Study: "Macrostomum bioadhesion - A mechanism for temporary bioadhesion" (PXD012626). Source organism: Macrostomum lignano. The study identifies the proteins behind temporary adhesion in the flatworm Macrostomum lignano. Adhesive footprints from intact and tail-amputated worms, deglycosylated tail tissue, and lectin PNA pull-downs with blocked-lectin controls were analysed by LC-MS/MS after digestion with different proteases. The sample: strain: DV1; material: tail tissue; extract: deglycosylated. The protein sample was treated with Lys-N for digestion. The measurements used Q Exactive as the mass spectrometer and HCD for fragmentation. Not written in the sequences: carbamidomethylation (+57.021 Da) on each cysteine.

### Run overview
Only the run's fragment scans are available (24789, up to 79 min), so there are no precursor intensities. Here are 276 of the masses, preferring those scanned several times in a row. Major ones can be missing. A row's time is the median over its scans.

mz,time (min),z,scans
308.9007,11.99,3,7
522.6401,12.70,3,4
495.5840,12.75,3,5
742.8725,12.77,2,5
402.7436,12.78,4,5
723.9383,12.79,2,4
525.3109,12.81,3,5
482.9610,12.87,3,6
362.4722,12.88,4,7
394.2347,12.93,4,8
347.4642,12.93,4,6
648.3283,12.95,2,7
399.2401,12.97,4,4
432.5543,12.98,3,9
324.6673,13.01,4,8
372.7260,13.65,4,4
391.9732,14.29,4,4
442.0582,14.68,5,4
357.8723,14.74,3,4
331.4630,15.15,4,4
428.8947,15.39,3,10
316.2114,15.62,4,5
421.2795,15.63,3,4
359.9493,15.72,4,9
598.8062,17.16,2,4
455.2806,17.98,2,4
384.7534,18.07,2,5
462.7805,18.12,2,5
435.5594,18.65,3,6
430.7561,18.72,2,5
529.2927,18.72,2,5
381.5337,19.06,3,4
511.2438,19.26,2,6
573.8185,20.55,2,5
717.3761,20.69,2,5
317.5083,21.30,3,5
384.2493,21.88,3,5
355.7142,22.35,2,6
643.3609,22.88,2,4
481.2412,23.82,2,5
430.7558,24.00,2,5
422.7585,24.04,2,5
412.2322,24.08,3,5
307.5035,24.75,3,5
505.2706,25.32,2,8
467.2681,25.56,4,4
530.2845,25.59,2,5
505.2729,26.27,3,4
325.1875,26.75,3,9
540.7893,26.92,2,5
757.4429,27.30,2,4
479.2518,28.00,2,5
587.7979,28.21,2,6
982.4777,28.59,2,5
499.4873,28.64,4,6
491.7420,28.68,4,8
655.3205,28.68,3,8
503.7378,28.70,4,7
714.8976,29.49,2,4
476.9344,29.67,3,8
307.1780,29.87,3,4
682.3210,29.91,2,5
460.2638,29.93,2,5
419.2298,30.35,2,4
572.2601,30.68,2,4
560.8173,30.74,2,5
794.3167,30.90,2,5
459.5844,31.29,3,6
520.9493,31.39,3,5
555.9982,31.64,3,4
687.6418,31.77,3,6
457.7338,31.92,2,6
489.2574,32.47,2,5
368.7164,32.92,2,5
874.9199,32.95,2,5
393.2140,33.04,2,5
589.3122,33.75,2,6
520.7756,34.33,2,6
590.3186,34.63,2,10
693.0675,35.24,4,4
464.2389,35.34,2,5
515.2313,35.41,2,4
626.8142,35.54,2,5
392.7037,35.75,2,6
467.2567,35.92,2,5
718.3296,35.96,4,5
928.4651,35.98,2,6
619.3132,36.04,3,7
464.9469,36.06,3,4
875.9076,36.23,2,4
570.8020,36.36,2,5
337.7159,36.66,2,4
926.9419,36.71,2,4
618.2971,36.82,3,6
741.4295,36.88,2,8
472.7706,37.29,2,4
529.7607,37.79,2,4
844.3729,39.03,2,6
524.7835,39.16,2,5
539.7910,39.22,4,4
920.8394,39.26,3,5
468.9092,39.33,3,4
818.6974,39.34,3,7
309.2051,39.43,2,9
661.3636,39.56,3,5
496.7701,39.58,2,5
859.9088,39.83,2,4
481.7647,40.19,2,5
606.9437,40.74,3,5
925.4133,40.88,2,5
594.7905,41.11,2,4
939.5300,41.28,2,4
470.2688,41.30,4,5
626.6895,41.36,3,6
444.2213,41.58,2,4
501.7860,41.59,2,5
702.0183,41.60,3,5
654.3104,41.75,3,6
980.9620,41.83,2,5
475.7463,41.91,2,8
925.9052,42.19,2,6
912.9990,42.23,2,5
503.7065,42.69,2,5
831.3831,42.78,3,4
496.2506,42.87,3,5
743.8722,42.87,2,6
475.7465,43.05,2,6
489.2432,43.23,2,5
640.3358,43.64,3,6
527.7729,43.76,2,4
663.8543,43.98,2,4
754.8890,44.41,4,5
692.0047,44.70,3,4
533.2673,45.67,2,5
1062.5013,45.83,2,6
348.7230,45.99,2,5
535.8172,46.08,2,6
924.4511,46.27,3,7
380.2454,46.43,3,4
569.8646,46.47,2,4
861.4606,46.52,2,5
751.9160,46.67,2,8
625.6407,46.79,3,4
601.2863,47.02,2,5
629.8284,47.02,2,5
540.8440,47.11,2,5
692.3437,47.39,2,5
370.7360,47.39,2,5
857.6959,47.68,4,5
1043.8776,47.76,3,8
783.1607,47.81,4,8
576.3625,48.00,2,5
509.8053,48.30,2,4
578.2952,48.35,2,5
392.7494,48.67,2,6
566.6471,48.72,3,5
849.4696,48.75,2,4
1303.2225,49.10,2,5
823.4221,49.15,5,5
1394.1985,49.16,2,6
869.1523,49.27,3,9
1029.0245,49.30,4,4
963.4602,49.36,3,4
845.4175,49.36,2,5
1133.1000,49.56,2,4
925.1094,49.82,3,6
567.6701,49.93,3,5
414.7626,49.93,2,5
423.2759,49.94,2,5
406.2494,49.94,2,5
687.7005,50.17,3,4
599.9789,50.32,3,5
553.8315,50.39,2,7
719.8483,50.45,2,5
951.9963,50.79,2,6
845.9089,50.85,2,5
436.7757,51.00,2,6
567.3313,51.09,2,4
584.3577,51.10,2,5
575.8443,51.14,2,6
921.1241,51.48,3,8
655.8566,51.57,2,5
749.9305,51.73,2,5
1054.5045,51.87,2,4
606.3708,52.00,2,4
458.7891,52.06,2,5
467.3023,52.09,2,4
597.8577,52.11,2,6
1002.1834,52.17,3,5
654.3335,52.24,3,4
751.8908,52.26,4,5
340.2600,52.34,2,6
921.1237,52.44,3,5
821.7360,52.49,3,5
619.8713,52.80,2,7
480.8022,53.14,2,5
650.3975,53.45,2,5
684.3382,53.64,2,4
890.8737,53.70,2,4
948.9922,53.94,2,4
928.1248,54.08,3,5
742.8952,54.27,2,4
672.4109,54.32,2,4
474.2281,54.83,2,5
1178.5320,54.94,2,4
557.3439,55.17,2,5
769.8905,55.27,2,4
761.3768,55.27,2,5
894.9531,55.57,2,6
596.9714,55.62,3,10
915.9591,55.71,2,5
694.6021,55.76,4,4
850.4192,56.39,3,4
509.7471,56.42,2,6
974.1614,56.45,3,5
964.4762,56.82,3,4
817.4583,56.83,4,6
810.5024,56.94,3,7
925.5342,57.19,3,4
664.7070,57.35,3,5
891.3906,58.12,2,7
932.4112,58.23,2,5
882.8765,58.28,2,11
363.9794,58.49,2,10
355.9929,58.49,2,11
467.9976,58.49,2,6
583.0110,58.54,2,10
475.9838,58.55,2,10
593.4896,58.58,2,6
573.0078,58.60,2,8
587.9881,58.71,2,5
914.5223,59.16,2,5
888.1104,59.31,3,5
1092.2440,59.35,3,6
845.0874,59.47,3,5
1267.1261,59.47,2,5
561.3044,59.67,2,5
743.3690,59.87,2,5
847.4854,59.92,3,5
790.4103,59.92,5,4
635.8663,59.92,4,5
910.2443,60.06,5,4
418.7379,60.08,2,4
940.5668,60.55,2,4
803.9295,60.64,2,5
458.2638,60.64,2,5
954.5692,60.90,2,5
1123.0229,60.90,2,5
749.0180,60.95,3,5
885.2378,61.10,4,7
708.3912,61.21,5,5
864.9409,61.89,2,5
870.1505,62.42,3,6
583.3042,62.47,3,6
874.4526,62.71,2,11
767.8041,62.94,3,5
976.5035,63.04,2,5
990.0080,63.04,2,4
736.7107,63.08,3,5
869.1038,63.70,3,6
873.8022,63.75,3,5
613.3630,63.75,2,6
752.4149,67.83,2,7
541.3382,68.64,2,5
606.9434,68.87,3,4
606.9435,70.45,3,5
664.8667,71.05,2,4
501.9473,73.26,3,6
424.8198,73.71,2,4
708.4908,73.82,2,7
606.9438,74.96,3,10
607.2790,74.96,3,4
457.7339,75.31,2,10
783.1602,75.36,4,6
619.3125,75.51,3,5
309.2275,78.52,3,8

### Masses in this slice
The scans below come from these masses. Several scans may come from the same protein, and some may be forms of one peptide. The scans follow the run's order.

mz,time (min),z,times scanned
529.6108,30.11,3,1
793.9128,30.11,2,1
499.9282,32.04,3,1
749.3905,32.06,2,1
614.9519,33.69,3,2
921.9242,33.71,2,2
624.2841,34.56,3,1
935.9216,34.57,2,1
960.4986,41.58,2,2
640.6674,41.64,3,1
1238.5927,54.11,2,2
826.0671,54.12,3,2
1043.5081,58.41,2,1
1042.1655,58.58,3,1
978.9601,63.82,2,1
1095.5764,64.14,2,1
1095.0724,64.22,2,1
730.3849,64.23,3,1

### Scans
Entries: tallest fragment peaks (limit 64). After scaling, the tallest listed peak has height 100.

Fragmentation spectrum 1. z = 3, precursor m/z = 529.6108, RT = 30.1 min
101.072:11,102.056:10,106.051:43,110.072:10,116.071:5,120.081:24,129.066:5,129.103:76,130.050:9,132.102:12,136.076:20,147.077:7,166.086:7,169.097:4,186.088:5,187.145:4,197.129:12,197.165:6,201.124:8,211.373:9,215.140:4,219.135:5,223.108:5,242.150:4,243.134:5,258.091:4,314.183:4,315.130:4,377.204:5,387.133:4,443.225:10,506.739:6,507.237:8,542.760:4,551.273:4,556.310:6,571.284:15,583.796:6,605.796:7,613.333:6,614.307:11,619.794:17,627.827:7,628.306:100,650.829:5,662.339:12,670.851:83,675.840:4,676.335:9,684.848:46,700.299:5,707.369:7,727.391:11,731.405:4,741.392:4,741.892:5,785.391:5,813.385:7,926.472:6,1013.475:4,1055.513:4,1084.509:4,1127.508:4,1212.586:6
Top candidate: KGQELGNEERNLLS
How sure: 0.99
Source protein: 14_3_3 domain-containing protein (A0A1I8IT57)
Peak annotations:
ion	m/z
b(11)^2	628.306
b(12)^2	684.848
y(1)	106.051
b(11)-17^2	619.794
b(10)^2	571.284
immonium Q	101.072
b(4)	443.225
immonium E	102.056
b(12)-17^2	676.335
y(2)-18	201.124
b(6)	613.333
b(5)	556.310
y(2)	219.135
b(13)^2 isotope	741.892
b(13)^2	741.392
int. GQE	315.130
b(2)-17	169.097
b(12)-18^2	675.840
b(3)	314.183
y(6)	731.405

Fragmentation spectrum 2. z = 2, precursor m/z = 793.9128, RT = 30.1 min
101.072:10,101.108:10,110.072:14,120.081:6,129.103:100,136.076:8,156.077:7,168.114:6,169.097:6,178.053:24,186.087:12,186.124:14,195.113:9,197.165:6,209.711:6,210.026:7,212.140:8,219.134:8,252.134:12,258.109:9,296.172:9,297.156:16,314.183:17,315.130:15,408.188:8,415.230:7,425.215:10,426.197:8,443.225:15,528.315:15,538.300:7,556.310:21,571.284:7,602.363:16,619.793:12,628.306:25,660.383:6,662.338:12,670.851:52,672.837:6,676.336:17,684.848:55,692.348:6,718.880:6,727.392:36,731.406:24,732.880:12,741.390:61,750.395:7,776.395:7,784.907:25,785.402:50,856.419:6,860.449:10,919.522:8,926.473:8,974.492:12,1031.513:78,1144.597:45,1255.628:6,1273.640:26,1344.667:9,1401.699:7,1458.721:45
Same neutral mass as scan 1, in a different charge state and at about the same time. Shared peaks include scan 1's b(4), b(5), b(10)^2, b(11)^2, b(12)^2, b(13)^2, y(2) and y(6).
Top candidate: KGQELGNEERNLLS
How sure: 0.99
Source protein: 14_3_3 domain-containing protein (A0A1I8IT57)
Peak annotations:
ion	m/z
y(9)	1031.513
b(13)^2	741.390
b(12)^2	684.848
parent-17^2	785.402
y(13)	1458.721
y(10)	1144.597
y(11)	1273.640
b(11)^2	628.306
parent-18^2	784.907
y(6)	731.406
b(5)	556.310
b(12)-17^2	676.336
b(3)	314.183
b(3)-17	297.156
y(5)	602.363
b(4)	443.225
int. GQE	315.130
a(5)	528.315
b(2)	186.124
int. GQ	186.087
y(8)	974.492
b(11)-17^2	619.793
b(13)-17^2	732.880
a(1)	101.108
b(4)-18	425.215
immonium Q	101.072
y(7)	860.449
b(3)-18	296.172
int. QE	258.109
b(4)-17	426.197
y(2)	219.134
a(4)	415.230
b(10)^2	571.284
b(5)-18	538.300
y(12)	1401.699
b(8)	856.419
b(2)-18	168.114
b(2)-17	169.097
y(11)-18	1255.628
y(12)-18^2	692.348

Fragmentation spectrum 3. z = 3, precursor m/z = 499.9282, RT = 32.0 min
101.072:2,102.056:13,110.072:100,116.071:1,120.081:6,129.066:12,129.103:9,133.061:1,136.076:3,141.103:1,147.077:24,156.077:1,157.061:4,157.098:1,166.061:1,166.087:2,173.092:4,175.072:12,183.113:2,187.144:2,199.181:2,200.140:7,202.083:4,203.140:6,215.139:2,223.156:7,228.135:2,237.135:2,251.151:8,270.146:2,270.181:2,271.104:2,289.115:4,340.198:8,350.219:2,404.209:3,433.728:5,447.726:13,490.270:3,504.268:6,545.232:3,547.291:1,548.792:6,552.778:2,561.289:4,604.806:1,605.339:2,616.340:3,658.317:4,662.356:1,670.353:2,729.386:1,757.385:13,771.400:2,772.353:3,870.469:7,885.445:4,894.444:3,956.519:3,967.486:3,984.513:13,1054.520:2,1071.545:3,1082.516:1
Top candidate: SSNISGREDLVHIA
How sure: 0.90
Source protein: 14_3_3 domain-containing protein (A0A1I8IT57)
Peak annotations:
ion	m/z
immonium H	110.072
a(2)	147.077
immonium E	102.056
b(2)	175.072
int. HI	251.151
y(3)	340.198
int. NI-28	200.140
int. HI-28	223.156
y(10)^2	548.792
y(2)	203.140
b(3)	289.115
int. SN	202.083
b(2)-18	157.061
int. LVH	350.219
b(3)-18	271.104
int. VH	237.135
y(11)^2	605.339
int. NI	228.135
y(12)^2	662.356

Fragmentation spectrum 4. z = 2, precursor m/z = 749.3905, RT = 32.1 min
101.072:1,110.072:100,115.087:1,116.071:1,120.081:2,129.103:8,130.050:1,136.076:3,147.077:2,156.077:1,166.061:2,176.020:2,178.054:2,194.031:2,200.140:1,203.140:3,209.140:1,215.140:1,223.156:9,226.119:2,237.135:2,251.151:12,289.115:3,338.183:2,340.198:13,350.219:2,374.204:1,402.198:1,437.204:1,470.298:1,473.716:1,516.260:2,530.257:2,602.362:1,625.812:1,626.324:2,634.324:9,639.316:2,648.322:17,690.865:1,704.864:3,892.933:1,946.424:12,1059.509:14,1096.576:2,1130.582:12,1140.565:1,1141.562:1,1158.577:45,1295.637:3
The same neutral mass as scan 3, in a different charge state and at about the same time. Recurring here: scan 3's b(3), y(2) and y(3).
Top candidate: SSNISGREDLVHIA
How sure: 0.99
Source protein: 14_3_3 domain-containing protein (A0A1I8IT57)
Peak annotations:
ion	m/z
immonium H	110.072
b(11)	1158.577
b(12)^2	648.322
b(10)	1059.509
y(3)	340.198
int. HI	251.151
b(9)	946.424
a(11)	1130.582
int. HI-28	223.156
y(2)	203.140
b(3)	289.115
b(13)^2	704.864
b(12)	1295.637
y(10)	1096.576
int. VH	237.135
int. LVH	350.219
a(2)	147.077
b(10)^2	530.257
b(12)-18^2	639.316
int. VH-28	209.140
b(9)^2	473.716
b(4)	402.198
a(4)	374.204
b(11)-18 isotope	1141.562
b(11)-18	1140.565

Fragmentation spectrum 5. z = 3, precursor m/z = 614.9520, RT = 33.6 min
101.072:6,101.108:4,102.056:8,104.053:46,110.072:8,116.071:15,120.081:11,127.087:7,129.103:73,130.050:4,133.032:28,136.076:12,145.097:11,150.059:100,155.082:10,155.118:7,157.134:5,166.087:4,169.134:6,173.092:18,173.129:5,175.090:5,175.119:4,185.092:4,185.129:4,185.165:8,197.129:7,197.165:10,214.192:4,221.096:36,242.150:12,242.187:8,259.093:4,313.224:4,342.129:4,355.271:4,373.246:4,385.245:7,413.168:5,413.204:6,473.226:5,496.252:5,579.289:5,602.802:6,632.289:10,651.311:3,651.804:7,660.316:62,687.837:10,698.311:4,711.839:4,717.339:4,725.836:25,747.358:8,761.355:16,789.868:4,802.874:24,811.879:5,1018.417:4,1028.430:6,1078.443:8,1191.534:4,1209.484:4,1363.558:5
Top candidate: KLAEQAERYDDMATAM
How sure: 0.99
Source protein: 14_3_3 domain-containing protein (A0A1I8IT57)
Peak annotations:
ion	m/z
y(1)	150.059
b(11)^2	660.316
immonium M	104.053
y(2)	221.096
b(12)^2	725.836
b(14)-18^2	802.874
int. AT	173.092
b(13)^2	761.355
immonium Y	136.076
int. AT-28	145.097
int. AT-18	155.082
immonium E	102.056
b(2)	242.187
b(11)-17^2	651.804
immonium Q	101.072
b(10)^2	602.802
int. LA-28	157.134
b(14)^2	811.879
int. LA	185.129
a(1)	101.108
b(3)	313.224
a(2)	214.192
b(11)-18^2	651.311

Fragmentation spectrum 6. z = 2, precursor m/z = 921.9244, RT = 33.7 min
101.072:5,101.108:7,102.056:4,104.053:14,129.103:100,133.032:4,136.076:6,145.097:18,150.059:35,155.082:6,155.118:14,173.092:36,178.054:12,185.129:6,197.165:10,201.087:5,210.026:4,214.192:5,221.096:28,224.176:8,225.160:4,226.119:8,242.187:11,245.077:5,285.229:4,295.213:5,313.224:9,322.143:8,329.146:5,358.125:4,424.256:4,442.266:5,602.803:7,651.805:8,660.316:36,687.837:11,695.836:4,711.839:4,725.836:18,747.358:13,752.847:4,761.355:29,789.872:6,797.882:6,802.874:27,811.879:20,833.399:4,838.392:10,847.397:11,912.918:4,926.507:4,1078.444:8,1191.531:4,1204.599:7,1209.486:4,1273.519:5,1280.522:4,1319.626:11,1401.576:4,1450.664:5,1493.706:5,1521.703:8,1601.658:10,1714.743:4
Same neutral mass as scan 5, in a different charge state and at about the same time. Shared peaks include that scan's b(3), b(10)^2, b(11)^2, b(12)^2, b(13)^2, b(14)^2, y(1) and y(2).
Top candidate: KLAEQAERYDDMATAM
How sure: 0.99
Source protein: 14_3_3 domain-containing protein (A0A1I8IT57)
Peak annotations:
ion	m/z
b(11)^2	660.316
int. AT	173.092
y(1)	150.059
b(13)^2	761.355
y(2)	221.096
b(14)-18^2	802.874
b(14)^2	811.879
b(12)^2	725.836
int. AT-28	145.097
immonium M	104.053
b(11)	1319.626
b(15)^2	847.397
b(2)	242.187
y(14)	1601.658
b(15)-18^2	838.392
b(3)	313.224
y(3)	322.143
b(11)-17^2	651.805
b(2)-18	224.176
b(13)	1521.703
b(10)^2	602.803
a(1)	101.108
b(10)	1204.599
int. AT-18	155.082
immonium Y	136.076
int. LA	185.129
y(11)	1273.519
a(2)	214.192
int. AEQ	329.146
b(4)	442.266
a(13)	1493.706
b(3)-18	295.213
immonium Q	101.072
b(12)	1450.664
int. AE	201.087
b(13)-17^2	752.847
parent-18^2	912.918
y(12)	1401.576
b(4)-18	424.256
y(15)	1714.743
b(2)-17	225.160
b(8)	926.507
immonium E	102.056
a(3)	285.229

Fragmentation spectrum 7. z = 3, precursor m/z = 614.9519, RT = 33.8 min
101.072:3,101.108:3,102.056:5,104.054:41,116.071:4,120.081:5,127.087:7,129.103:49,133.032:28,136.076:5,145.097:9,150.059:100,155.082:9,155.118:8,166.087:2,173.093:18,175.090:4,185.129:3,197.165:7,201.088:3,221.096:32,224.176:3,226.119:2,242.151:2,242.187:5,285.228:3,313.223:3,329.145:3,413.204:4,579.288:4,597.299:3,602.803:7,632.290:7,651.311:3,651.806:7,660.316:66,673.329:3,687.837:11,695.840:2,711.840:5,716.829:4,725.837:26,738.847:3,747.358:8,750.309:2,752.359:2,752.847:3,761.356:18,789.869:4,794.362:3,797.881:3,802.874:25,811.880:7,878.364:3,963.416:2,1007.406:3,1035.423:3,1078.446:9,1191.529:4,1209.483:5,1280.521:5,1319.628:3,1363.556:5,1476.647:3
Same precursor as scan 5 and at about the same time. The peaks in common include that scan's b(3), b(10)^2, b(11)^2, b(12)^2, b(13)^2, b(14)^2, y(1) and y(2).
Top candidate: KLAEQAERYDDMATAM
How sure: 0.99
Source protein: 14_3_3 domain-containing protein (A0A1I8IT57)
Peak annotations:
ion	m/z
y(1)	150.059
b(11)^2	660.316
immonium M	104.054
y(2)	221.096
b(12)^2	725.837
b(14)-18^2	802.874
b(13)^2	761.356
int. AT	173.093
int. AT-28	145.097
int. AT-18	155.082
b(11)-17^2	651.806
b(14)^2	811.880
b(10)^2	602.803
immonium Y	136.076
immonium E	102.056
b(2)	242.187
b(12)-18^2	716.829
a(1)	101.108
immonium Q	101.072
int. LA	185.129
b(2)-18	224.176
b(3)	313.223
b(11)	1319.628
int. AEQ	329.145
b(13)-17^2	752.847
int. AE	201.088
b(11)-18^2	651.311
a(3)	285.228

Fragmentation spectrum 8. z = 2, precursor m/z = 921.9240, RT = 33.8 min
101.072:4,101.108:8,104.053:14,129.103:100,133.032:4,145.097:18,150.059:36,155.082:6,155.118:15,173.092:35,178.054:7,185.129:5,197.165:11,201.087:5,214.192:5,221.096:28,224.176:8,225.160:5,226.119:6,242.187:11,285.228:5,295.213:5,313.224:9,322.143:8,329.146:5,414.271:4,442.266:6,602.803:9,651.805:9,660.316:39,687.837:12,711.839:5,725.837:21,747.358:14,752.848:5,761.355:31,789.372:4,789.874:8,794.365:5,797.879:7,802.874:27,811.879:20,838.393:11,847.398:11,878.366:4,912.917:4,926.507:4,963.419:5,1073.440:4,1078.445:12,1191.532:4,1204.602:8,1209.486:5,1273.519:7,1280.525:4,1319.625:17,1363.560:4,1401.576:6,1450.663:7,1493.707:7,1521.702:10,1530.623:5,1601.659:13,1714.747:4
Same neutral mass as scan 7, at another charge and at about the same time. The peaks in common include that scan's b(10)^2, b(11), b(11)^2, b(12)^2, b(13)^2, b(14)^2, y(1) and y(2).
Top candidate: KLAEQAERYDDMATAM
How sure: 0.99
Source protein: 14_3_3 domain-containing protein (A0A1I8IT57)
Peak annotations:
ion	m/z
b(11)^2	660.316
y(1)	150.059
int. AT	173.092
b(13)^2	761.355
y(2)	221.096
b(14)-18^2	802.874
b(12)^2	725.837
b(14)^2	811.879
int. AT-28	145.097
b(11)	1319.625
immonium M	104.053
y(14)	1601.659
b(15)-18^2	838.393
b(15)^2	847.398
b(2)	242.187
b(13)	1521.702
b(11)-17^2	651.805
b(10)^2	602.803
b(3)	313.224
y(3)	322.143
b(2)-18	224.176
a(1)	101.108
b(10)	1204.602
a(13)	1493.707
b(12)	1450.663
y(11)	1273.519
int. AT-18	155.082
y(12)	1401.576
b(4)	442.266
y(13)	1530.623
a(2)	214.192
b(3)-18	295.213
b(13)-17^2	752.848
int. AE	201.087
int. LA	185.129
b(2)-17	225.160
int. AEQ	329.146
a(3)	285.228
y(9)	1073.440
immonium Q	101.072
y(15)	1714.747
b(8)	926.507
parent-18^2	912.917
a(4)	414.271

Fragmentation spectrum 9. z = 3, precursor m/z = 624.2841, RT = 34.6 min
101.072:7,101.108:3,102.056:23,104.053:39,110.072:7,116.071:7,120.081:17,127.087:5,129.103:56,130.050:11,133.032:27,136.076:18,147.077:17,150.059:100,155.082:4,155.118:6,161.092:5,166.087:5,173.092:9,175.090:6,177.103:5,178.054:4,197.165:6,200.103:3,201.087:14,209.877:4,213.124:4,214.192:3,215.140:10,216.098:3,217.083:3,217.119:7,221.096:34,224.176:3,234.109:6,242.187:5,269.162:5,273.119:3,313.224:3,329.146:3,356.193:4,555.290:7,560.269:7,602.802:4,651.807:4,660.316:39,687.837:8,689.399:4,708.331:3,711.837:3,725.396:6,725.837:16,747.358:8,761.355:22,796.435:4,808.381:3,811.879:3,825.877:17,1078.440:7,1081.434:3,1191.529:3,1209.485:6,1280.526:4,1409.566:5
Top candidate: KLAEQAERYDDMAEAM
How sure: 0.99
Source protein: a variant or close relative of 14_3_3 domain-containing protein (A0A1I8IT57)
Peak annotations:
ion	m/z
y(1)	150.059
b(11)^2	660.316
immonium M	104.053
y(2)	221.096
immonium E	102.056
b(13)^2	761.355
immonium Y	136.076
b(14)^2	825.877
b(12)^2	725.837
int. AE	201.087
int. AE-28	173.092
immonium Q	101.072
b(2)	242.187
b(11)-17^2	651.807
b(4)-17^2	213.124
b(10)^2	602.802
a(2)	214.192
a(1)	101.108
b(2)-18	224.176
b(3)	313.224
int. QA	200.103
int. AEQ	329.146

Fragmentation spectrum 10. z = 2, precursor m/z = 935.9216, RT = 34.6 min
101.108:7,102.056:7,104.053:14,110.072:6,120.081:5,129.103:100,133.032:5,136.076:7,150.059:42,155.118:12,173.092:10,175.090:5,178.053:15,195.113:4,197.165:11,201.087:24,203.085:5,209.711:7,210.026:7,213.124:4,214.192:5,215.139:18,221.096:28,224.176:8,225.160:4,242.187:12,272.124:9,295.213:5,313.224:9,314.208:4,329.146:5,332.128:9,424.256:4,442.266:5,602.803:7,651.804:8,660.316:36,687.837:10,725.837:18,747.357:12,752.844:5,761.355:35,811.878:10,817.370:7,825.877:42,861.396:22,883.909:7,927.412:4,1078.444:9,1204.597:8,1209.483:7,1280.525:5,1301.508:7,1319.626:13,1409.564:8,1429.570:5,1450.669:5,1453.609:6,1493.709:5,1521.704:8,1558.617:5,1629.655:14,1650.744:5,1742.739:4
The same neutral mass as scan 9, in a different charge state and at about the same time. Recurring here: that scan's b(3), b(10)^2, b(11)^2, b(12)^2, b(13)^2, b(14)^2, y(1) and y(2).
Top candidate: KLAEQAERYDDMAEAM
How sure: 0.99
Source protein: a variant or close relative of 14_3_3 domain-containing protein (A0A1I8IT57)
Peak annotations:
ion	m/z
y(1)	150.059
b(14)^2	825.877
b(11)^2	660.316
b(13)^2	761.355
y(2)	221.096
int. AE	201.087
b(15)^2	861.396
b(12)^2	725.837
y(14)	1629.655
immonium M	104.053
b(11)	1319.626
b(2)	242.187
int. AE-28	173.092
int. AEA	272.124
y(3)-18	332.128
b(3)	313.224
b(13)	1521.704
b(11)-17^2	651.804
b(10)	1204.597
b(2)-18	224.176
immonium Y	136.076
immonium E	102.056
b(10)^2	602.803
b(14)-17^2	817.370
a(1)	101.108
y(11)	1301.508
b(4)	442.266
y(13)	1558.617
y(2)-18	203.085
b(14)	1650.744
b(13)-17^2	752.844
y(12)	1429.570
b(12)	1450.669
b(3)-18	295.213
a(2)	214.192
a(13)	1493.709
int. AEQ	329.146
y(15)	1742.739
b(4)-18	424.256
parent-17^2	927.412
b(2)-17	225.160

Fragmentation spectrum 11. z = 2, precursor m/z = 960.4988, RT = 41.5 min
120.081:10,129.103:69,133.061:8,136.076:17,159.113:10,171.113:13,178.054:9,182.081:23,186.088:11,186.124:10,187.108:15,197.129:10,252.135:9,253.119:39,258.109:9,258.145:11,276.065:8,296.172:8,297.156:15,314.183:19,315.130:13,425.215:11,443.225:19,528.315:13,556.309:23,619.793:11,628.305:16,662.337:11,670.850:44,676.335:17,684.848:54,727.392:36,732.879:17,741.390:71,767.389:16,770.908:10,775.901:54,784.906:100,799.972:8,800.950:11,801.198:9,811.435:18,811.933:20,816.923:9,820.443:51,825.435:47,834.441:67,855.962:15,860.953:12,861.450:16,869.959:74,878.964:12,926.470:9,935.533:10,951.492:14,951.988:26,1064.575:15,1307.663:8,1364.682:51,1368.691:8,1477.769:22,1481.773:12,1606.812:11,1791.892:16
Against scan 2, this peptide measures about 333.17 Da heavier. Shared peaks include that scan's b(2), b(3), b(4), b(5), b(11)^2, b(12)^2 and b(13)^2. Shifted by that mass: that scan's y(5) to 935.533 (y(8) here), y(6) to 1064.575 (y(9) here), y(8) to 1307.663 (y(11) here), y(9) to 1364.682 (y(12) here), y(10) to 1477.769 (y(13) here).
Top candidate: KGQELGNEERNLLSVAY
How sure: 0.99
Source protein: 14_3_3 domain-containing protein (A0A1I8IT57)
Peak annotations:
ion	m/z
b(14)^2	784.906
b(16)^2	869.959
b(13)^2	741.390
b(15)^2	834.441
b(12)^2	684.848
b(14)-18^2	775.901
y(12)	1364.682
b(15)-18^2	825.435
y(2)	253.119
parent-17^2	951.988
b(5)	556.309
y(1)	182.081
y(13)	1477.769
b(3)	314.183
b(4)	443.225
b(12)-17^2	676.335
b(13)-17^2	732.879
immonium Y	136.076
b(16)-17^2	861.450
b(11)^2	628.305
y(16)	1791.892
y(9)	1064.575
b(3)-17	297.156
int. SV	187.108
parent-18^2	951.492
a(5)	528.315
int. GQE	315.130
int. LG	171.113
b(16)-18^2	860.953
b(13)	1481.773
int. GQ	186.088
b(11)-17^2	619.793
int. SVA	258.145
b(4)-18	425.215
y(14)	1606.812
b(2)	186.124
y(8)	935.533
int. SV-28	159.113
int. QE	258.109
y(11)	1307.663
b(3)-18	296.172
b(12)	1368.691

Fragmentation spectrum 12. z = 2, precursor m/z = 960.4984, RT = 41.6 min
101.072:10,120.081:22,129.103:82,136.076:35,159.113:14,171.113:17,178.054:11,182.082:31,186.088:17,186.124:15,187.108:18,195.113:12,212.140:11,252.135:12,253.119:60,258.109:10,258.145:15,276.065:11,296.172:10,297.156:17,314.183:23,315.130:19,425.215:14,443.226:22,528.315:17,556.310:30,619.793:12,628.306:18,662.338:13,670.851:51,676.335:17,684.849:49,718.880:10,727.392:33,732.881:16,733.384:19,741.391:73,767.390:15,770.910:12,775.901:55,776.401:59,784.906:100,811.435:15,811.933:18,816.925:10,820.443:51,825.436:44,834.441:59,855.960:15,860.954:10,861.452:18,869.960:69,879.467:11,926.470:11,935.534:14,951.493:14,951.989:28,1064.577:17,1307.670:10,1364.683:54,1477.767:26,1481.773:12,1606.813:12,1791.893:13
Same precursor as scan 11 and at about the same time. The peaks in common include scan 11's y(2), y(8), y(9), y(11), y(12), y(13), y(14) and y(16).
Top candidate: KGQELGNEERNLLSVAY
How sure: 0.99
Source protein: 14_3_3 domain-containing protein (A0A1I8IT57)
Peak annotations:
ion	m/z
b(14)^2	784.906
b(13)^2	741.391
b(16)^2	869.960
y(2)	253.119
b(15)^2	834.441
b(14)-17^2	776.401
b(14)-18^2	775.901
y(12)	1364.683
b(12)^2	684.849
b(15)-18^2	825.436
immonium Y	136.076
y(1)	182.082
b(5)	556.310
parent-17^2	951.989
y(13)	1477.767
b(3)	314.183
b(4)	443.226
b(13)-17^2 isotope	733.384
int. GQE	315.130
int. SV	187.108
b(11)^2	628.306
b(16)-17^2	861.452
b(3)-17	297.156
int. LG	171.113
b(12)-17^2	676.335
a(5)	528.315
y(9)	1064.577
int. GQ	186.088
b(13)-17^2	732.881
b(2)	186.124
int. SVA	258.145
int. SV-28	159.113
b(4)-18	425.215
parent-18^2	951.493
y(8)	935.534
y(16)	1791.893
y(14)	1606.813
b(11)-17^2	619.793
b(13)	1481.773
int. QE	258.109
b(16)-18^2	860.954
immonium Q	101.072
y(11)	1307.670
b(3)-18	296.172

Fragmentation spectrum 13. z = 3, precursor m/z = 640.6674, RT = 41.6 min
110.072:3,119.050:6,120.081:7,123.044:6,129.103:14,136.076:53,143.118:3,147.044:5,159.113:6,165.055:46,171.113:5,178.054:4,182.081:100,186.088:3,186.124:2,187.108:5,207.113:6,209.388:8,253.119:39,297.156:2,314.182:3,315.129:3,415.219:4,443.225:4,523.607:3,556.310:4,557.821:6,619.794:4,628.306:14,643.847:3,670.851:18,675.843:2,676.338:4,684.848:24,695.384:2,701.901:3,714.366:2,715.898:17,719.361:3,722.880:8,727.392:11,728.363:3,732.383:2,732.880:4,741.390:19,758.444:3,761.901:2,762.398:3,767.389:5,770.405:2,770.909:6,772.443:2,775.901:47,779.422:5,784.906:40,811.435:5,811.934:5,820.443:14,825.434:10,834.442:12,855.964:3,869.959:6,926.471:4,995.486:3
Same neutral mass as scan 12, at another charge and at about the same time. The peaks in common include scan 12's b(11)^2, b(12)^2, b(13)^2, b(14)^2, b(15)^2, b(16)^2, y(1) and y(2).
Top candidate: KGQELGNEERNLLSVAY
How sure: 0.99
Source protein: 14_3_3 domain-containing protein (A0A1I8IT57)
Peak annotations:
ion	m/z
y(1)	182.081
immonium Y	136.076
b(14)-18^2	775.901
b(14)^2	784.906
y(2)	253.119
b(12)^2	684.848
b(13)^2	741.390
b(11)^2	628.306
b(15)^2	834.442
b(15)-18^2	825.434
b(16)^2	869.959
int. SV-28	159.113
int. SV	187.108
int. LG	171.113
b(5)	556.310
b(13)-17^2	732.880
b(12)-17^2	676.338
b(11)-17^2	619.794
b(4)	443.225
int. GQ	186.088
y(7)-17	762.398
b(3)	314.182
int. LG-28	143.118
int. GQE	315.129
b(13)-18^2	732.383
b(2)	186.124
b(12)-18^2	675.843
b(3)-17	297.156

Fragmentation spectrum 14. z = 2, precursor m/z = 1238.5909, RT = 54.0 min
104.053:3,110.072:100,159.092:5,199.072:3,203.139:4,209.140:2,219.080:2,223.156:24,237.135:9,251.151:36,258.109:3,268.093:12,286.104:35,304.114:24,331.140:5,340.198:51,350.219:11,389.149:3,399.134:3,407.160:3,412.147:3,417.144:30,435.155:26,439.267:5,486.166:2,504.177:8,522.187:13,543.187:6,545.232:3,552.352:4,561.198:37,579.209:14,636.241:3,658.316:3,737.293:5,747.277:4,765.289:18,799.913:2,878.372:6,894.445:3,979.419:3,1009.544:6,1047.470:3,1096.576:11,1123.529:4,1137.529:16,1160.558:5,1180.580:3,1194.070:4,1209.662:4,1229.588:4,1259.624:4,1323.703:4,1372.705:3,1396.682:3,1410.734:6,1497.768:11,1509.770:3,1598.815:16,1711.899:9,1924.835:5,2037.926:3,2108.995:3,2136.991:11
Relative to scan 4, this peptide measures about 978.40 Da heavier. The peaks in common include that scan's y(2), y(3) and y(10). Shifted by that mass, divided by the ion's charge: scan 4's b(9) to 1924.835 (b(18) here), b(10) to 2037.926 (b(19) here), b(11) to 2136.991 (b(20) here), b(12)^2 to 1137.529 (b(21)^2 here), b(13)^2 to 1194.070 (b(22)^2 here).
Top candidate: [Acetyl]-SSSMSGWLTSSNISGREDLVHIA
How sure: 0.99
Source protein: 14_3_3 domain-containing protein (A0A1I8IT57)
Peak annotations:
ion	m/z
immonium H	110.072
y(3)	340.198
b(6)-18	561.198
int. HI	251.151
b(3)-18	286.104
b(4)-18	417.144
b(4)	435.155
int. HI-28	223.156
b(3)	304.114
b(7)	765.289
y(15)	1598.815
b(21)^2	1137.529
b(6)	579.209
b(5)	522.187
y(10)	1096.576
y(14)	1497.768
b(20)	2136.991
int. LVH	350.219
int. VH	237.135
y(16)	1711.899
b(5)-18	504.177
y(13)	1410.734
b(8)	878.372
y(9)	1009.544
y(4)	439.267
a(7)	737.293
b(18)	1924.835
immonium W	159.092
int. SGW	331.140
b(22)^2	1194.070
y(12)	1323.703
y(5)	552.352
y(2)	203.139
b(7)-18	747.277
parent-18^2	1229.588
y(11)	1209.662
b(2)-18	199.072
a(20)	2108.995
a(4)	407.160
b(9)	979.419
b(19)	2037.926
immonium M	104.053
y(15)^2	799.913
int. VH-28	209.140
int. SM	219.080

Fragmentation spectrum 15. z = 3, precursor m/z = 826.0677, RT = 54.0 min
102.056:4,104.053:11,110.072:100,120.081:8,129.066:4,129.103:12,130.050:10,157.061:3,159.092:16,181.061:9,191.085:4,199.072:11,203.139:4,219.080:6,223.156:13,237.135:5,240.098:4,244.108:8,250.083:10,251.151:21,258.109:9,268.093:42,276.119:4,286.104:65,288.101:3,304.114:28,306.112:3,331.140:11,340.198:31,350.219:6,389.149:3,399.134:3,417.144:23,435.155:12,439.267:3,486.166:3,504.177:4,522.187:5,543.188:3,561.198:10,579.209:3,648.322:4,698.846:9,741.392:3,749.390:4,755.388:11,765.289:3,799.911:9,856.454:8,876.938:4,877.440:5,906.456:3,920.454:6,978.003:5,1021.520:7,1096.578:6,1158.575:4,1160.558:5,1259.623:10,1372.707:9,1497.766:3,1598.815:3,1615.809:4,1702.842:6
Same neutral mass as scan 14, at another charge and at about the same time. The peaks in common include that scan's b(7), y(2), y(3), y(4), y(10), y(14), y(15) and y(15)^2.
Top candidate: [Acetyl]-SSSMSGWLTSSNISGREDLVHIA
How sure: 0.99
Source protein: 14_3_3 domain-containing protein (A0A1I8IT57)
Peak annotations:
ion	m/z
immonium H	110.072
b(3)-18	286.104
y(3)	340.198
b(3)	304.114
b(4)-18	417.144
int. HI	251.151
immonium W	159.092
int. HI-28	223.156
b(4)	435.155
immonium M	104.053
b(2)-18	199.072
int. SGW	331.140
b(1)	130.050
b(6)-18	561.198
y(15)^2	799.911
y(16)^2	856.454
int. GW	244.108
y(19)^2	1021.520
int. SM	219.080
y(10)	1096.578
int. LVH	350.219
y(18)^2	978.003
int. VH	237.135
b(5)	522.187
y(2)	203.139
b(5)-18	504.177
a(3)	276.119
y(14)^2	749.390
int. SM-28	191.085
a(1)	102.056
int. SSM-18	288.101
y(4)	439.267
y(14)	1497.766
y(15)	1598.815
int. SSM	306.112
b(7)	765.289
b(6)	579.209

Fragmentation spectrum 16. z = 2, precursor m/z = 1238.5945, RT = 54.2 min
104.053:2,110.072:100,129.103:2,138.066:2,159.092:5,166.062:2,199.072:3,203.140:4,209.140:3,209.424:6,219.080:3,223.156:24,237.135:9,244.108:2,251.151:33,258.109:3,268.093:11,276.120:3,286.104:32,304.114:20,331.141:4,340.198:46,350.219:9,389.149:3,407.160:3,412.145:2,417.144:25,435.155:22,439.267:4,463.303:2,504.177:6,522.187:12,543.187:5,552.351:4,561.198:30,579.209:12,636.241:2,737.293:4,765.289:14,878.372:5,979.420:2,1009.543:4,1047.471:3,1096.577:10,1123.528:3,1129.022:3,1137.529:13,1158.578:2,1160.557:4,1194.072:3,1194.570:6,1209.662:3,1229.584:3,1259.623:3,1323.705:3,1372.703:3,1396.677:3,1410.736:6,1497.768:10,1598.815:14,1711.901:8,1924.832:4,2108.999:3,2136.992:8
The same neutral mass as scan 15, at another charge and at about the same time. Shared peaks include that scan's b(6), b(7), y(2), y(3), y(4), y(10), y(14) and y(15).
Top candidate: [Acetyl]-SSSMSGWLTSSNISGREDLVHIA
How sure: 0.99
Source protein: 14_3_3 domain-containing protein (A0A1I8IT57)
Peak annotations:
ion	m/z
immonium H	110.072
y(3)	340.198
int. HI	251.151
b(3)-18	286.104
b(6)-18	561.198
b(4)-18	417.144
int. HI-28	223.156
b(4)	435.155
b(3)	304.114
b(7)	765.289
y(15)	1598.815
b(21)^2	1137.529
b(6)	579.209
b(5)	522.187
y(14)	1497.768
y(10)	1096.577
int. LVH	350.219
int. VH	237.135
y(16)	1711.901
b(20)	2136.992
b(5)-18	504.177
b(22)^2 isotope	1194.570
y(13)	1410.736
immonium W	159.092
b(8)	878.372
y(9)	1009.543
a(7)	737.293
y(4)	439.267
b(18)	1924.832
int. SGW	331.141
y(2)	203.140
y(5)	552.351
y(12)	1323.705
b(2)-18	199.072
b(21)-17^2	1129.022
parent-18^2	1229.584
a(4)	407.160
a(20)	2108.999
y(11)	1209.662
int. VH-28	209.140
b(22)^2	1194.072
int. SM	219.080
a(3)	276.120
immonium M	104.053
int. LVHI	463.303
b(9)	979.420
int. GW	244.108

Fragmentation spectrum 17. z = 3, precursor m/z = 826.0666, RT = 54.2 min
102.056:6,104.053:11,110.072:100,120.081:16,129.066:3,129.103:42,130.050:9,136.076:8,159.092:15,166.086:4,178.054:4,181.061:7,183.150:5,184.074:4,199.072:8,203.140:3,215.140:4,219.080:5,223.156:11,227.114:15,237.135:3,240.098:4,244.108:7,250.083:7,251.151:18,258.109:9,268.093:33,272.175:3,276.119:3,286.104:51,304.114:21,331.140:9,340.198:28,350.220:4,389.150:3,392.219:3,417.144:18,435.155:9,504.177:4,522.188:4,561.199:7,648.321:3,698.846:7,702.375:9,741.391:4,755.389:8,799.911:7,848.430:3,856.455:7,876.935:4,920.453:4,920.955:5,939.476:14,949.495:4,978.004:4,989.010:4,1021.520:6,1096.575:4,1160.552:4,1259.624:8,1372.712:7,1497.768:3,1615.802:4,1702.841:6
Same precursor as scan 15 and at about the same time. Recurring here: that scan's y(2), y(3), y(10), y(14), y(15)^2, y(16)^2, y(18)^2 and y(19)^2.
Top candidate: [Acetyl]-SSSMSGWLTSSNISGREDLVHIA
How sure: 0.99
Source protein: 14_3_3 domain-containing protein (A0A1I8IT57)
Peak annotations:
ion	m/z
immonium H	110.072
b(3)-18	286.104
y(3)	340.198
b(3)	304.114
int. HI	251.151
b(4)-18	417.144
immonium W	159.092
immonium M	104.053
int. HI-28	223.156
b(1)	130.050
b(4)	435.155
int. SGW	331.140
b(2)-18	199.072
y(15)^2	799.911
b(6)-18	561.199
y(16)^2	856.455
int. GW	244.108
a(1)	102.056
y(19)^2	1021.520
int. SM	219.080
y(18)^2	978.004
y(10)	1096.575
int. LVH	350.220
y(17)^2	949.495
b(5)-18	504.177
int. LT	215.140
b(5)	522.188
y(14)	1497.768
int. VH	237.135
a(3)	276.119
y(2)	203.140

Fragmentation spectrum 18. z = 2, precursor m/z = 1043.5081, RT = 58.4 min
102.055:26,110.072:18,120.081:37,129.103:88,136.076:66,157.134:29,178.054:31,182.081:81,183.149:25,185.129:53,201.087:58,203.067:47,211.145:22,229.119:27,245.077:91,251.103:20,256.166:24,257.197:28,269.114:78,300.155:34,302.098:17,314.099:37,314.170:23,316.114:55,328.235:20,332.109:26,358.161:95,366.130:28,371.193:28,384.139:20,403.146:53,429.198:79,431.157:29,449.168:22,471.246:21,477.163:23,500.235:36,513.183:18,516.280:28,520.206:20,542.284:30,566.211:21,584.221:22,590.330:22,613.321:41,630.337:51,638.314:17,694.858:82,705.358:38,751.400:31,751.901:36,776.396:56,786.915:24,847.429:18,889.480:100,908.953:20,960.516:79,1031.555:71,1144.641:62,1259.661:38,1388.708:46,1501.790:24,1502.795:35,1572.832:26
Top candidate: KKAFDDAIAALDELAEDSY isolated at M+1
How sure: 0.99
Source protein: a variant or close relative of 14_3_3 domain-containing protein (A0A1I8IT57)
Peak annotations:
ion	m/z
b(8)	889.480
int. LDE	358.161
int. DE	245.077
b(13)^2	694.858
y(1)	182.081
b(9)	960.516
int. ALDE	429.198
y(2)	269.114
b(10)	1031.555
immonium Y	136.076
b(11)	1144.641
int. AE	201.087
b(7)	776.396
int. AED	316.114
int. AEDS	403.146
int. AI	185.129
b(12)^2	630.337
int. DS	203.067
b(13)	1388.708
b(6)	705.358
b(12)	1259.661
immonium F	120.081
int. EDS-18	314.099
b(14)^2 isotope	751.901
b(14) isotope	1502.795
int. DAI	300.155
b(14)^2	751.400
int. AI-28	157.134
b(10)^2	516.280
b(2)	257.197
int. DAIA	371.193
y(3)-18	366.130
int. LD	229.119
b(15)	1572.832
int. EDS	332.109
immonium E	102.055
int. AIA	256.166
b(15)^2	786.915
b(14)	1501.790
int. ELA	314.170
y(5)	584.221
b(5)	590.330
int. AFDD	449.168
y(5)-18	566.211
int. LDEL	471.246
b(3)	328.235
y(2)-18	251.103
b(17)^2	908.953
y(3)	384.139
y(4)	513.183
int. DDA	302.098

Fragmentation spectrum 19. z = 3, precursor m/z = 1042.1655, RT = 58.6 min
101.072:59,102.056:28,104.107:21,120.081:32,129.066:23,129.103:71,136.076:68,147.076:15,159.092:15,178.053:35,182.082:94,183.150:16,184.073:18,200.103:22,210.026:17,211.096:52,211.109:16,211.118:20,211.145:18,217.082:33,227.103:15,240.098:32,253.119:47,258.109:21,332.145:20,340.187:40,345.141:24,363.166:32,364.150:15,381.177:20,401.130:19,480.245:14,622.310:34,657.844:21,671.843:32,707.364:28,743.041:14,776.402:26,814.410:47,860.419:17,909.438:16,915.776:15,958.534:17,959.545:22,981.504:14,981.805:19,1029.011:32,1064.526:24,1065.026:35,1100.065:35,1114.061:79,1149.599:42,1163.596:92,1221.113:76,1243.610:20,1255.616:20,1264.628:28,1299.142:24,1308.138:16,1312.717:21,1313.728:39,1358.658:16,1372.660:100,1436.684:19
Top candidate: KGDYFRYLAEVASGVERDAVVDSSEQAY
How sure: 0.90
Source protein: a variant or close relative of 14_3_3 domain-containing protein (A0A1I8IT57)
Peak annotations:
ion	m/z
b(25)^2	1372.660
y(1)	182.082
b(21)^2	1163.596
b(20)^2	1114.061
b(22)^2	1221.113
immonium Y	136.076
immonium Q	101.072
y(2)	253.119
b(19)^2 isotope	1065.026
b(10)^2	622.310
int. SE	217.082
immonium F	120.081
int. EQ-18	240.098
b(18)^2	1029.011
b(11)^2	671.843
y(3)-18	363.166
immonium E	102.056
b(12)^2	707.364
b(23)^2	1264.628
b(19)^2	1064.526
b(24)-18^2	1299.142
int. SEQ	345.141
int. QA	200.103
int. EQ	258.109
y(3)	381.177
b(23)-18^2	1255.616
b(10)	1243.610
b(26)^2	1436.684
b(24)^2	1308.138
y(3)-17	364.150

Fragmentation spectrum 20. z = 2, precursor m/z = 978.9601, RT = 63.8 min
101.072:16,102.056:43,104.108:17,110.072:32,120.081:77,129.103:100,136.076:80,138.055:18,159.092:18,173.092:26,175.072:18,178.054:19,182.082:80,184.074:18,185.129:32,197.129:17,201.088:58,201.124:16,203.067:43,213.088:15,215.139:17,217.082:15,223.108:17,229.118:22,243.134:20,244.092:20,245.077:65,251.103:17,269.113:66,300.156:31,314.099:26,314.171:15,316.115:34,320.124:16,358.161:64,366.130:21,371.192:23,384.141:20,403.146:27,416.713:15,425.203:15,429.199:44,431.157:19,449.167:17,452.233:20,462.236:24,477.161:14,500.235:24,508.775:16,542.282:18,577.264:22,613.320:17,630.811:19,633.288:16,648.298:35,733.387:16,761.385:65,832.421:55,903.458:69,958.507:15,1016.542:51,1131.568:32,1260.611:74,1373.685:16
Top candidate: KAFDDAIAALDELAEDSY
How sure: 0.99
Source protein: a variant or close relative of 14_3_3 domain-containing protein (A0A1I8IT57)
Peak annotations:
ion	m/z
y(1)	182.082
immonium Y	136.076
immonium F	120.081
b(12)	1260.611
b(9)	903.458
y(2)	269.113
b(7)	761.385
int. DE	245.077
int. LDE	358.161
int. AE	201.088
b(8)	832.421
b(10)	1016.542
int. ALDE	429.199
immonium E	102.056
int. DS	203.067
b(6)	648.298
int. AED	316.115
b(11)	1131.568
int. AI	185.129
int. DAI	300.156
int. AEDS	403.146
int. AE-28	173.092
b(4)	462.236
int. DAIA	371.192
b(5)	577.264
int. LD	229.118
y(3)-18	366.130
int. EL	243.134
b(9)^2	452.233
y(3)	384.141
b(12)^2	630.811
int. DS-28	175.072
int. EL-28	215.139
int. AFDD	449.167
y(2)-18	251.103
b(13)	1373.685
int. LD-28	201.124
b(10)^2	508.775
a(7)	733.387
int. DE-28	217.082
int. ELA	314.171

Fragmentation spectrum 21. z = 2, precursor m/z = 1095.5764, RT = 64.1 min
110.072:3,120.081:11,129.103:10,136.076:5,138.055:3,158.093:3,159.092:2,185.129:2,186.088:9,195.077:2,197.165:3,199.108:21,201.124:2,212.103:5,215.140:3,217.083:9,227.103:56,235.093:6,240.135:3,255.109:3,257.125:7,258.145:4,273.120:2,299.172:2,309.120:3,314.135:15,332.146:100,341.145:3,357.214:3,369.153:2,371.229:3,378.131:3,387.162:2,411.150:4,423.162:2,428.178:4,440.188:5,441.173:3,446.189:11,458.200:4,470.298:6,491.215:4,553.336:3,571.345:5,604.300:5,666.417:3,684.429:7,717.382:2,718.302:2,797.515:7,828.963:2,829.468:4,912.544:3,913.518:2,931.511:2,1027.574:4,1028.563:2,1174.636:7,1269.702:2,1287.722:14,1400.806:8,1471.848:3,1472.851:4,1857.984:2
Top candidate: KEVLTLLDDFLIANASNPES isolated at M+1
How sure: 0.99
Source protein: a variant or close relative of 14_3_3 domain-containing protein (A0A1I8IT57)
Peak annotations:
ion	m/z
y(3)	332.146
int. PE	227.103
int. PE-28	199.108
y(3)-18	314.135
b(11)	1287.722
immonium F	120.081
y(4)	446.189
int. AN	186.088
y(2)-18	217.083
b(12)	1400.806
b(6)	684.429
b(10)	1174.636
int. ANA	257.125
b(7)	797.515
b(4)	470.298
y(2)	235.093
b(5)	571.345
int. NP	212.103
b(9)	1027.574
b(2)	258.145
int. LDDF	491.215
b(13) isotope	1472.851
b(15)^2 isotope	829.468
y(4)-18	428.178
int. NPE	341.145
b(13)	1471.848
b(3)	357.214
b(2)-18	240.135
b(8)	912.544
b(5)-18	553.336
int. LT	215.140
b(6)-18	666.417
int. AN-28	158.093
int. DDF	378.131
int. NAS-18	255.109
b(15)^2	828.963
int. NAS	273.120
int. NASN	387.162
b(17)	1857.984
int. IAN	299.172
int. IA	185.129
y(7)	718.302
b(11)-18	1269.702

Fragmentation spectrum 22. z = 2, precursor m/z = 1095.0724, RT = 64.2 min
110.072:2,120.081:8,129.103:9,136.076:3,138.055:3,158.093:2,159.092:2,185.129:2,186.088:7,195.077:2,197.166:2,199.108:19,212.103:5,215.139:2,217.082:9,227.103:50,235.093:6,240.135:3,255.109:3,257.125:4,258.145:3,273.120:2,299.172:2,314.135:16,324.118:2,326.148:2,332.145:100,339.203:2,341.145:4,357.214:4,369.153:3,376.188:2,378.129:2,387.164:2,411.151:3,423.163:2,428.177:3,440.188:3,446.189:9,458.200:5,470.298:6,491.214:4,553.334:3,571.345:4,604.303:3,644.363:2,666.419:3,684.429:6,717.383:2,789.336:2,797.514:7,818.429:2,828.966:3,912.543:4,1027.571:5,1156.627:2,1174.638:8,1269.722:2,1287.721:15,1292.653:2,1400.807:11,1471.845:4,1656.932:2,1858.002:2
Top candidate: KEVLTLLDDFLIANASNPES
How sure: 0.99
Source protein: a variant or close relative of 14_3_3 domain-containing protein (A0A1I8IT57)
Peak annotations:
ion	m/z
y(3)	332.145
int. PE	227.103
int. PE-28	199.108
y(3)-18	314.135
b(11)	1287.721
b(12)	1400.807
y(4)	446.189
y(2)-18	217.082
b(10)	1174.638
immonium F	120.081
int. AN	186.088
b(7)	797.514
b(6)	684.429
b(4)	470.298
y(2)	235.093
b(9)	1027.571
int. NP	212.103
int. ANA	257.125
b(13)	1471.845
b(5)	571.345
int. LDDF	491.214
b(8)	912.543
int. NPE	341.145
b(3)	357.214
b(15)^2	828.966
b(2)	258.145
b(2)-18	240.135
b(5)-18	553.334
y(4)-18	428.177
int. NAS-18	255.109
b(6)-18	666.419
b(11)-18	1269.722
int. IA	185.129
int. LT	215.139
b(11)^2	644.363
int. NAS	273.120
y(8)	789.336
int. NASN	387.164
int. IAN	299.172
int. AN-28	158.093
b(10)-18	1156.627
b(17)	1858.002
int. DDF	378.129
b(15)	1656.932
b(3)-18	339.203
int. DFL	376.188

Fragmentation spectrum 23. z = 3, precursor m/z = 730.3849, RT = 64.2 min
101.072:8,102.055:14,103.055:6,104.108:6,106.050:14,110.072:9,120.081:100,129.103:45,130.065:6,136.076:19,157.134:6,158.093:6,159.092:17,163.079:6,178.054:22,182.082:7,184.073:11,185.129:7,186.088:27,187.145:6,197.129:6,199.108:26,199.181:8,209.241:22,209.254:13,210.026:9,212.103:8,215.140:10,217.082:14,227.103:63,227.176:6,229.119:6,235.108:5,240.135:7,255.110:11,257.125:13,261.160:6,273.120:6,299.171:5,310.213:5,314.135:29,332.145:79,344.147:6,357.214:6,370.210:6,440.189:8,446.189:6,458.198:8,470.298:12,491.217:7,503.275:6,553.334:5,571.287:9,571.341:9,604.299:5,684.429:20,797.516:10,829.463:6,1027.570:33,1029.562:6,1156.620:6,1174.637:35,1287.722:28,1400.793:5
Same neutral mass as scan 22, in a different charge state and at about the same time. Recurring here: scan 22's b(6), b(7), b(9), b(10), b(11), b(12), y(3) and y(4).
Top candidate: KEVLTLLDDFLIANASNPES
How sure: 0.99
Source protein: a variant or close relative of 14_3_3 domain-containing protein (A0A1I8IT57)
Peak annotations:
ion	m/z
immonium F	120.081
y(3)	332.145
int. PE	227.103
b(10)	1174.637
b(9)	1027.570
y(3)-18	314.135
b(11)	1287.722
int. AN	186.088
int. PE-28	199.108
b(6)	684.429
immonium E	102.055
y(1)	106.050
y(2)-18	217.082
int. ANA	257.125
b(4)	470.298
int. NAS-18	255.110
b(7)	797.516
int. LT	215.140
b(5)	571.341
int. NP	212.103
int. LL-28	199.181
int. IA	185.129
b(2)-18	240.135
int. LDDF	491.217
int. LL	227.176
int. EV	229.119
int. LT-28	187.145
y(4)	446.189
int. IA-28	157.134
int. AN-28	158.093
int. LT-18	197.129
b(10)-18	1156.620
b(3)	357.214
int. IANA	370.210
int. LDD	344.147
int. FL	261.160
int. NAS	273.120
b(12)	1400.793
b(5)-18	553.334
int. IAN	299.171

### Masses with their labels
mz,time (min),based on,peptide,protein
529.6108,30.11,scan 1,KGQELGNEERNLLS,14_3_3 domain-containing protein (A0A1I8IT57)
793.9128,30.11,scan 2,KGQELGNEERNLLS,14_3_3 domain-containing protein (A0A1I8IT57)
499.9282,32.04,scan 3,SSNISGREDLVHIA,14_3_3 domain-containing protein (A0A1I8IT57)
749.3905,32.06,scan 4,SSNISGREDLVHIA,14_3_3 domain-containing protein (A0A1I8IT57)
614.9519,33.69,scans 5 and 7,KLAEQAERYDDMATAM,14_3_3 domain-containing protein (A0A1I8IT57)
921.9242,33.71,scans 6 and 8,KLAEQAERYDDMATAM,14_3_3 domain-containing protein (A0A1I8IT57)
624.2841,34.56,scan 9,KLAEQAERYDDMAEAM,a variant or close relative of 14_3_3 domain-containing protein (A0A1I8IT57)
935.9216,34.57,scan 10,KLAEQAERYDDMAEAM,a variant or close relative of 14_3_3 domain-containing protein (A0A1I8IT57)
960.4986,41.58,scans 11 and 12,KGQELGNEERNLLSVAY,14_3_3 domain-containing protein (A0A1I8IT57)
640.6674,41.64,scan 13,KGQELGNEERNLLSVAY,14_3_3 domain-containing protein (A0A1I8IT57)
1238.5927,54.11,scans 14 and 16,[Acetyl]-SSSMSGWLTSSNISGREDLVHIA,14_3_3 domain-containing protein (A0A1I8IT57)
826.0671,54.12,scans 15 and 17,[Acetyl]-SSSMSGWLTSSNISGREDLVHIA,14_3_3 domain-containing protein (A0A1I8IT57)
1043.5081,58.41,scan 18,KKAFDDAIAALDELAEDSY isolated at M+1,a variant or close relative of 14_3_3 domain-containing protein (A0A1I8IT57)
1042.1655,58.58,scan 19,KGDYFRYLAEVASGVERDAVVDSSEQAY,a variant or close relative of 14_3_3 domain-containing protein (A0A1I8IT57)
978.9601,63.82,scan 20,KAFDDAIAALDELAEDSY,a variant or close relative of 14_3_3 domain-containing protein (A0A1I8IT57)
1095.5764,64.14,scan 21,KEVLTLLDDFLIANASNPES isolated at M+1,a variant or close relative of 14_3_3 domain-containing protein (A0A1I8IT57)
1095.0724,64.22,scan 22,KEVLTLLDDFLIANASNPES,a variant or close relative of 14_3_3 domain-containing protein (A0A1I8IT57)
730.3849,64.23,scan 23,KEVLTLLDDFLIANASNPES,a variant or close relative of 14_3_3 domain-containing protein (A0A1I8IT57)

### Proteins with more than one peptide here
- Scans 1, 2, 3, 4, 5, 6, 7, 8, 9, 10, 11, 12, 13, 14, 15, 16, 17, 18, 19, 20, 21, 22 and 23: 10 peptides of 14_3_3 domain-containing protein (A0A1I8IT57) or of its close relatives.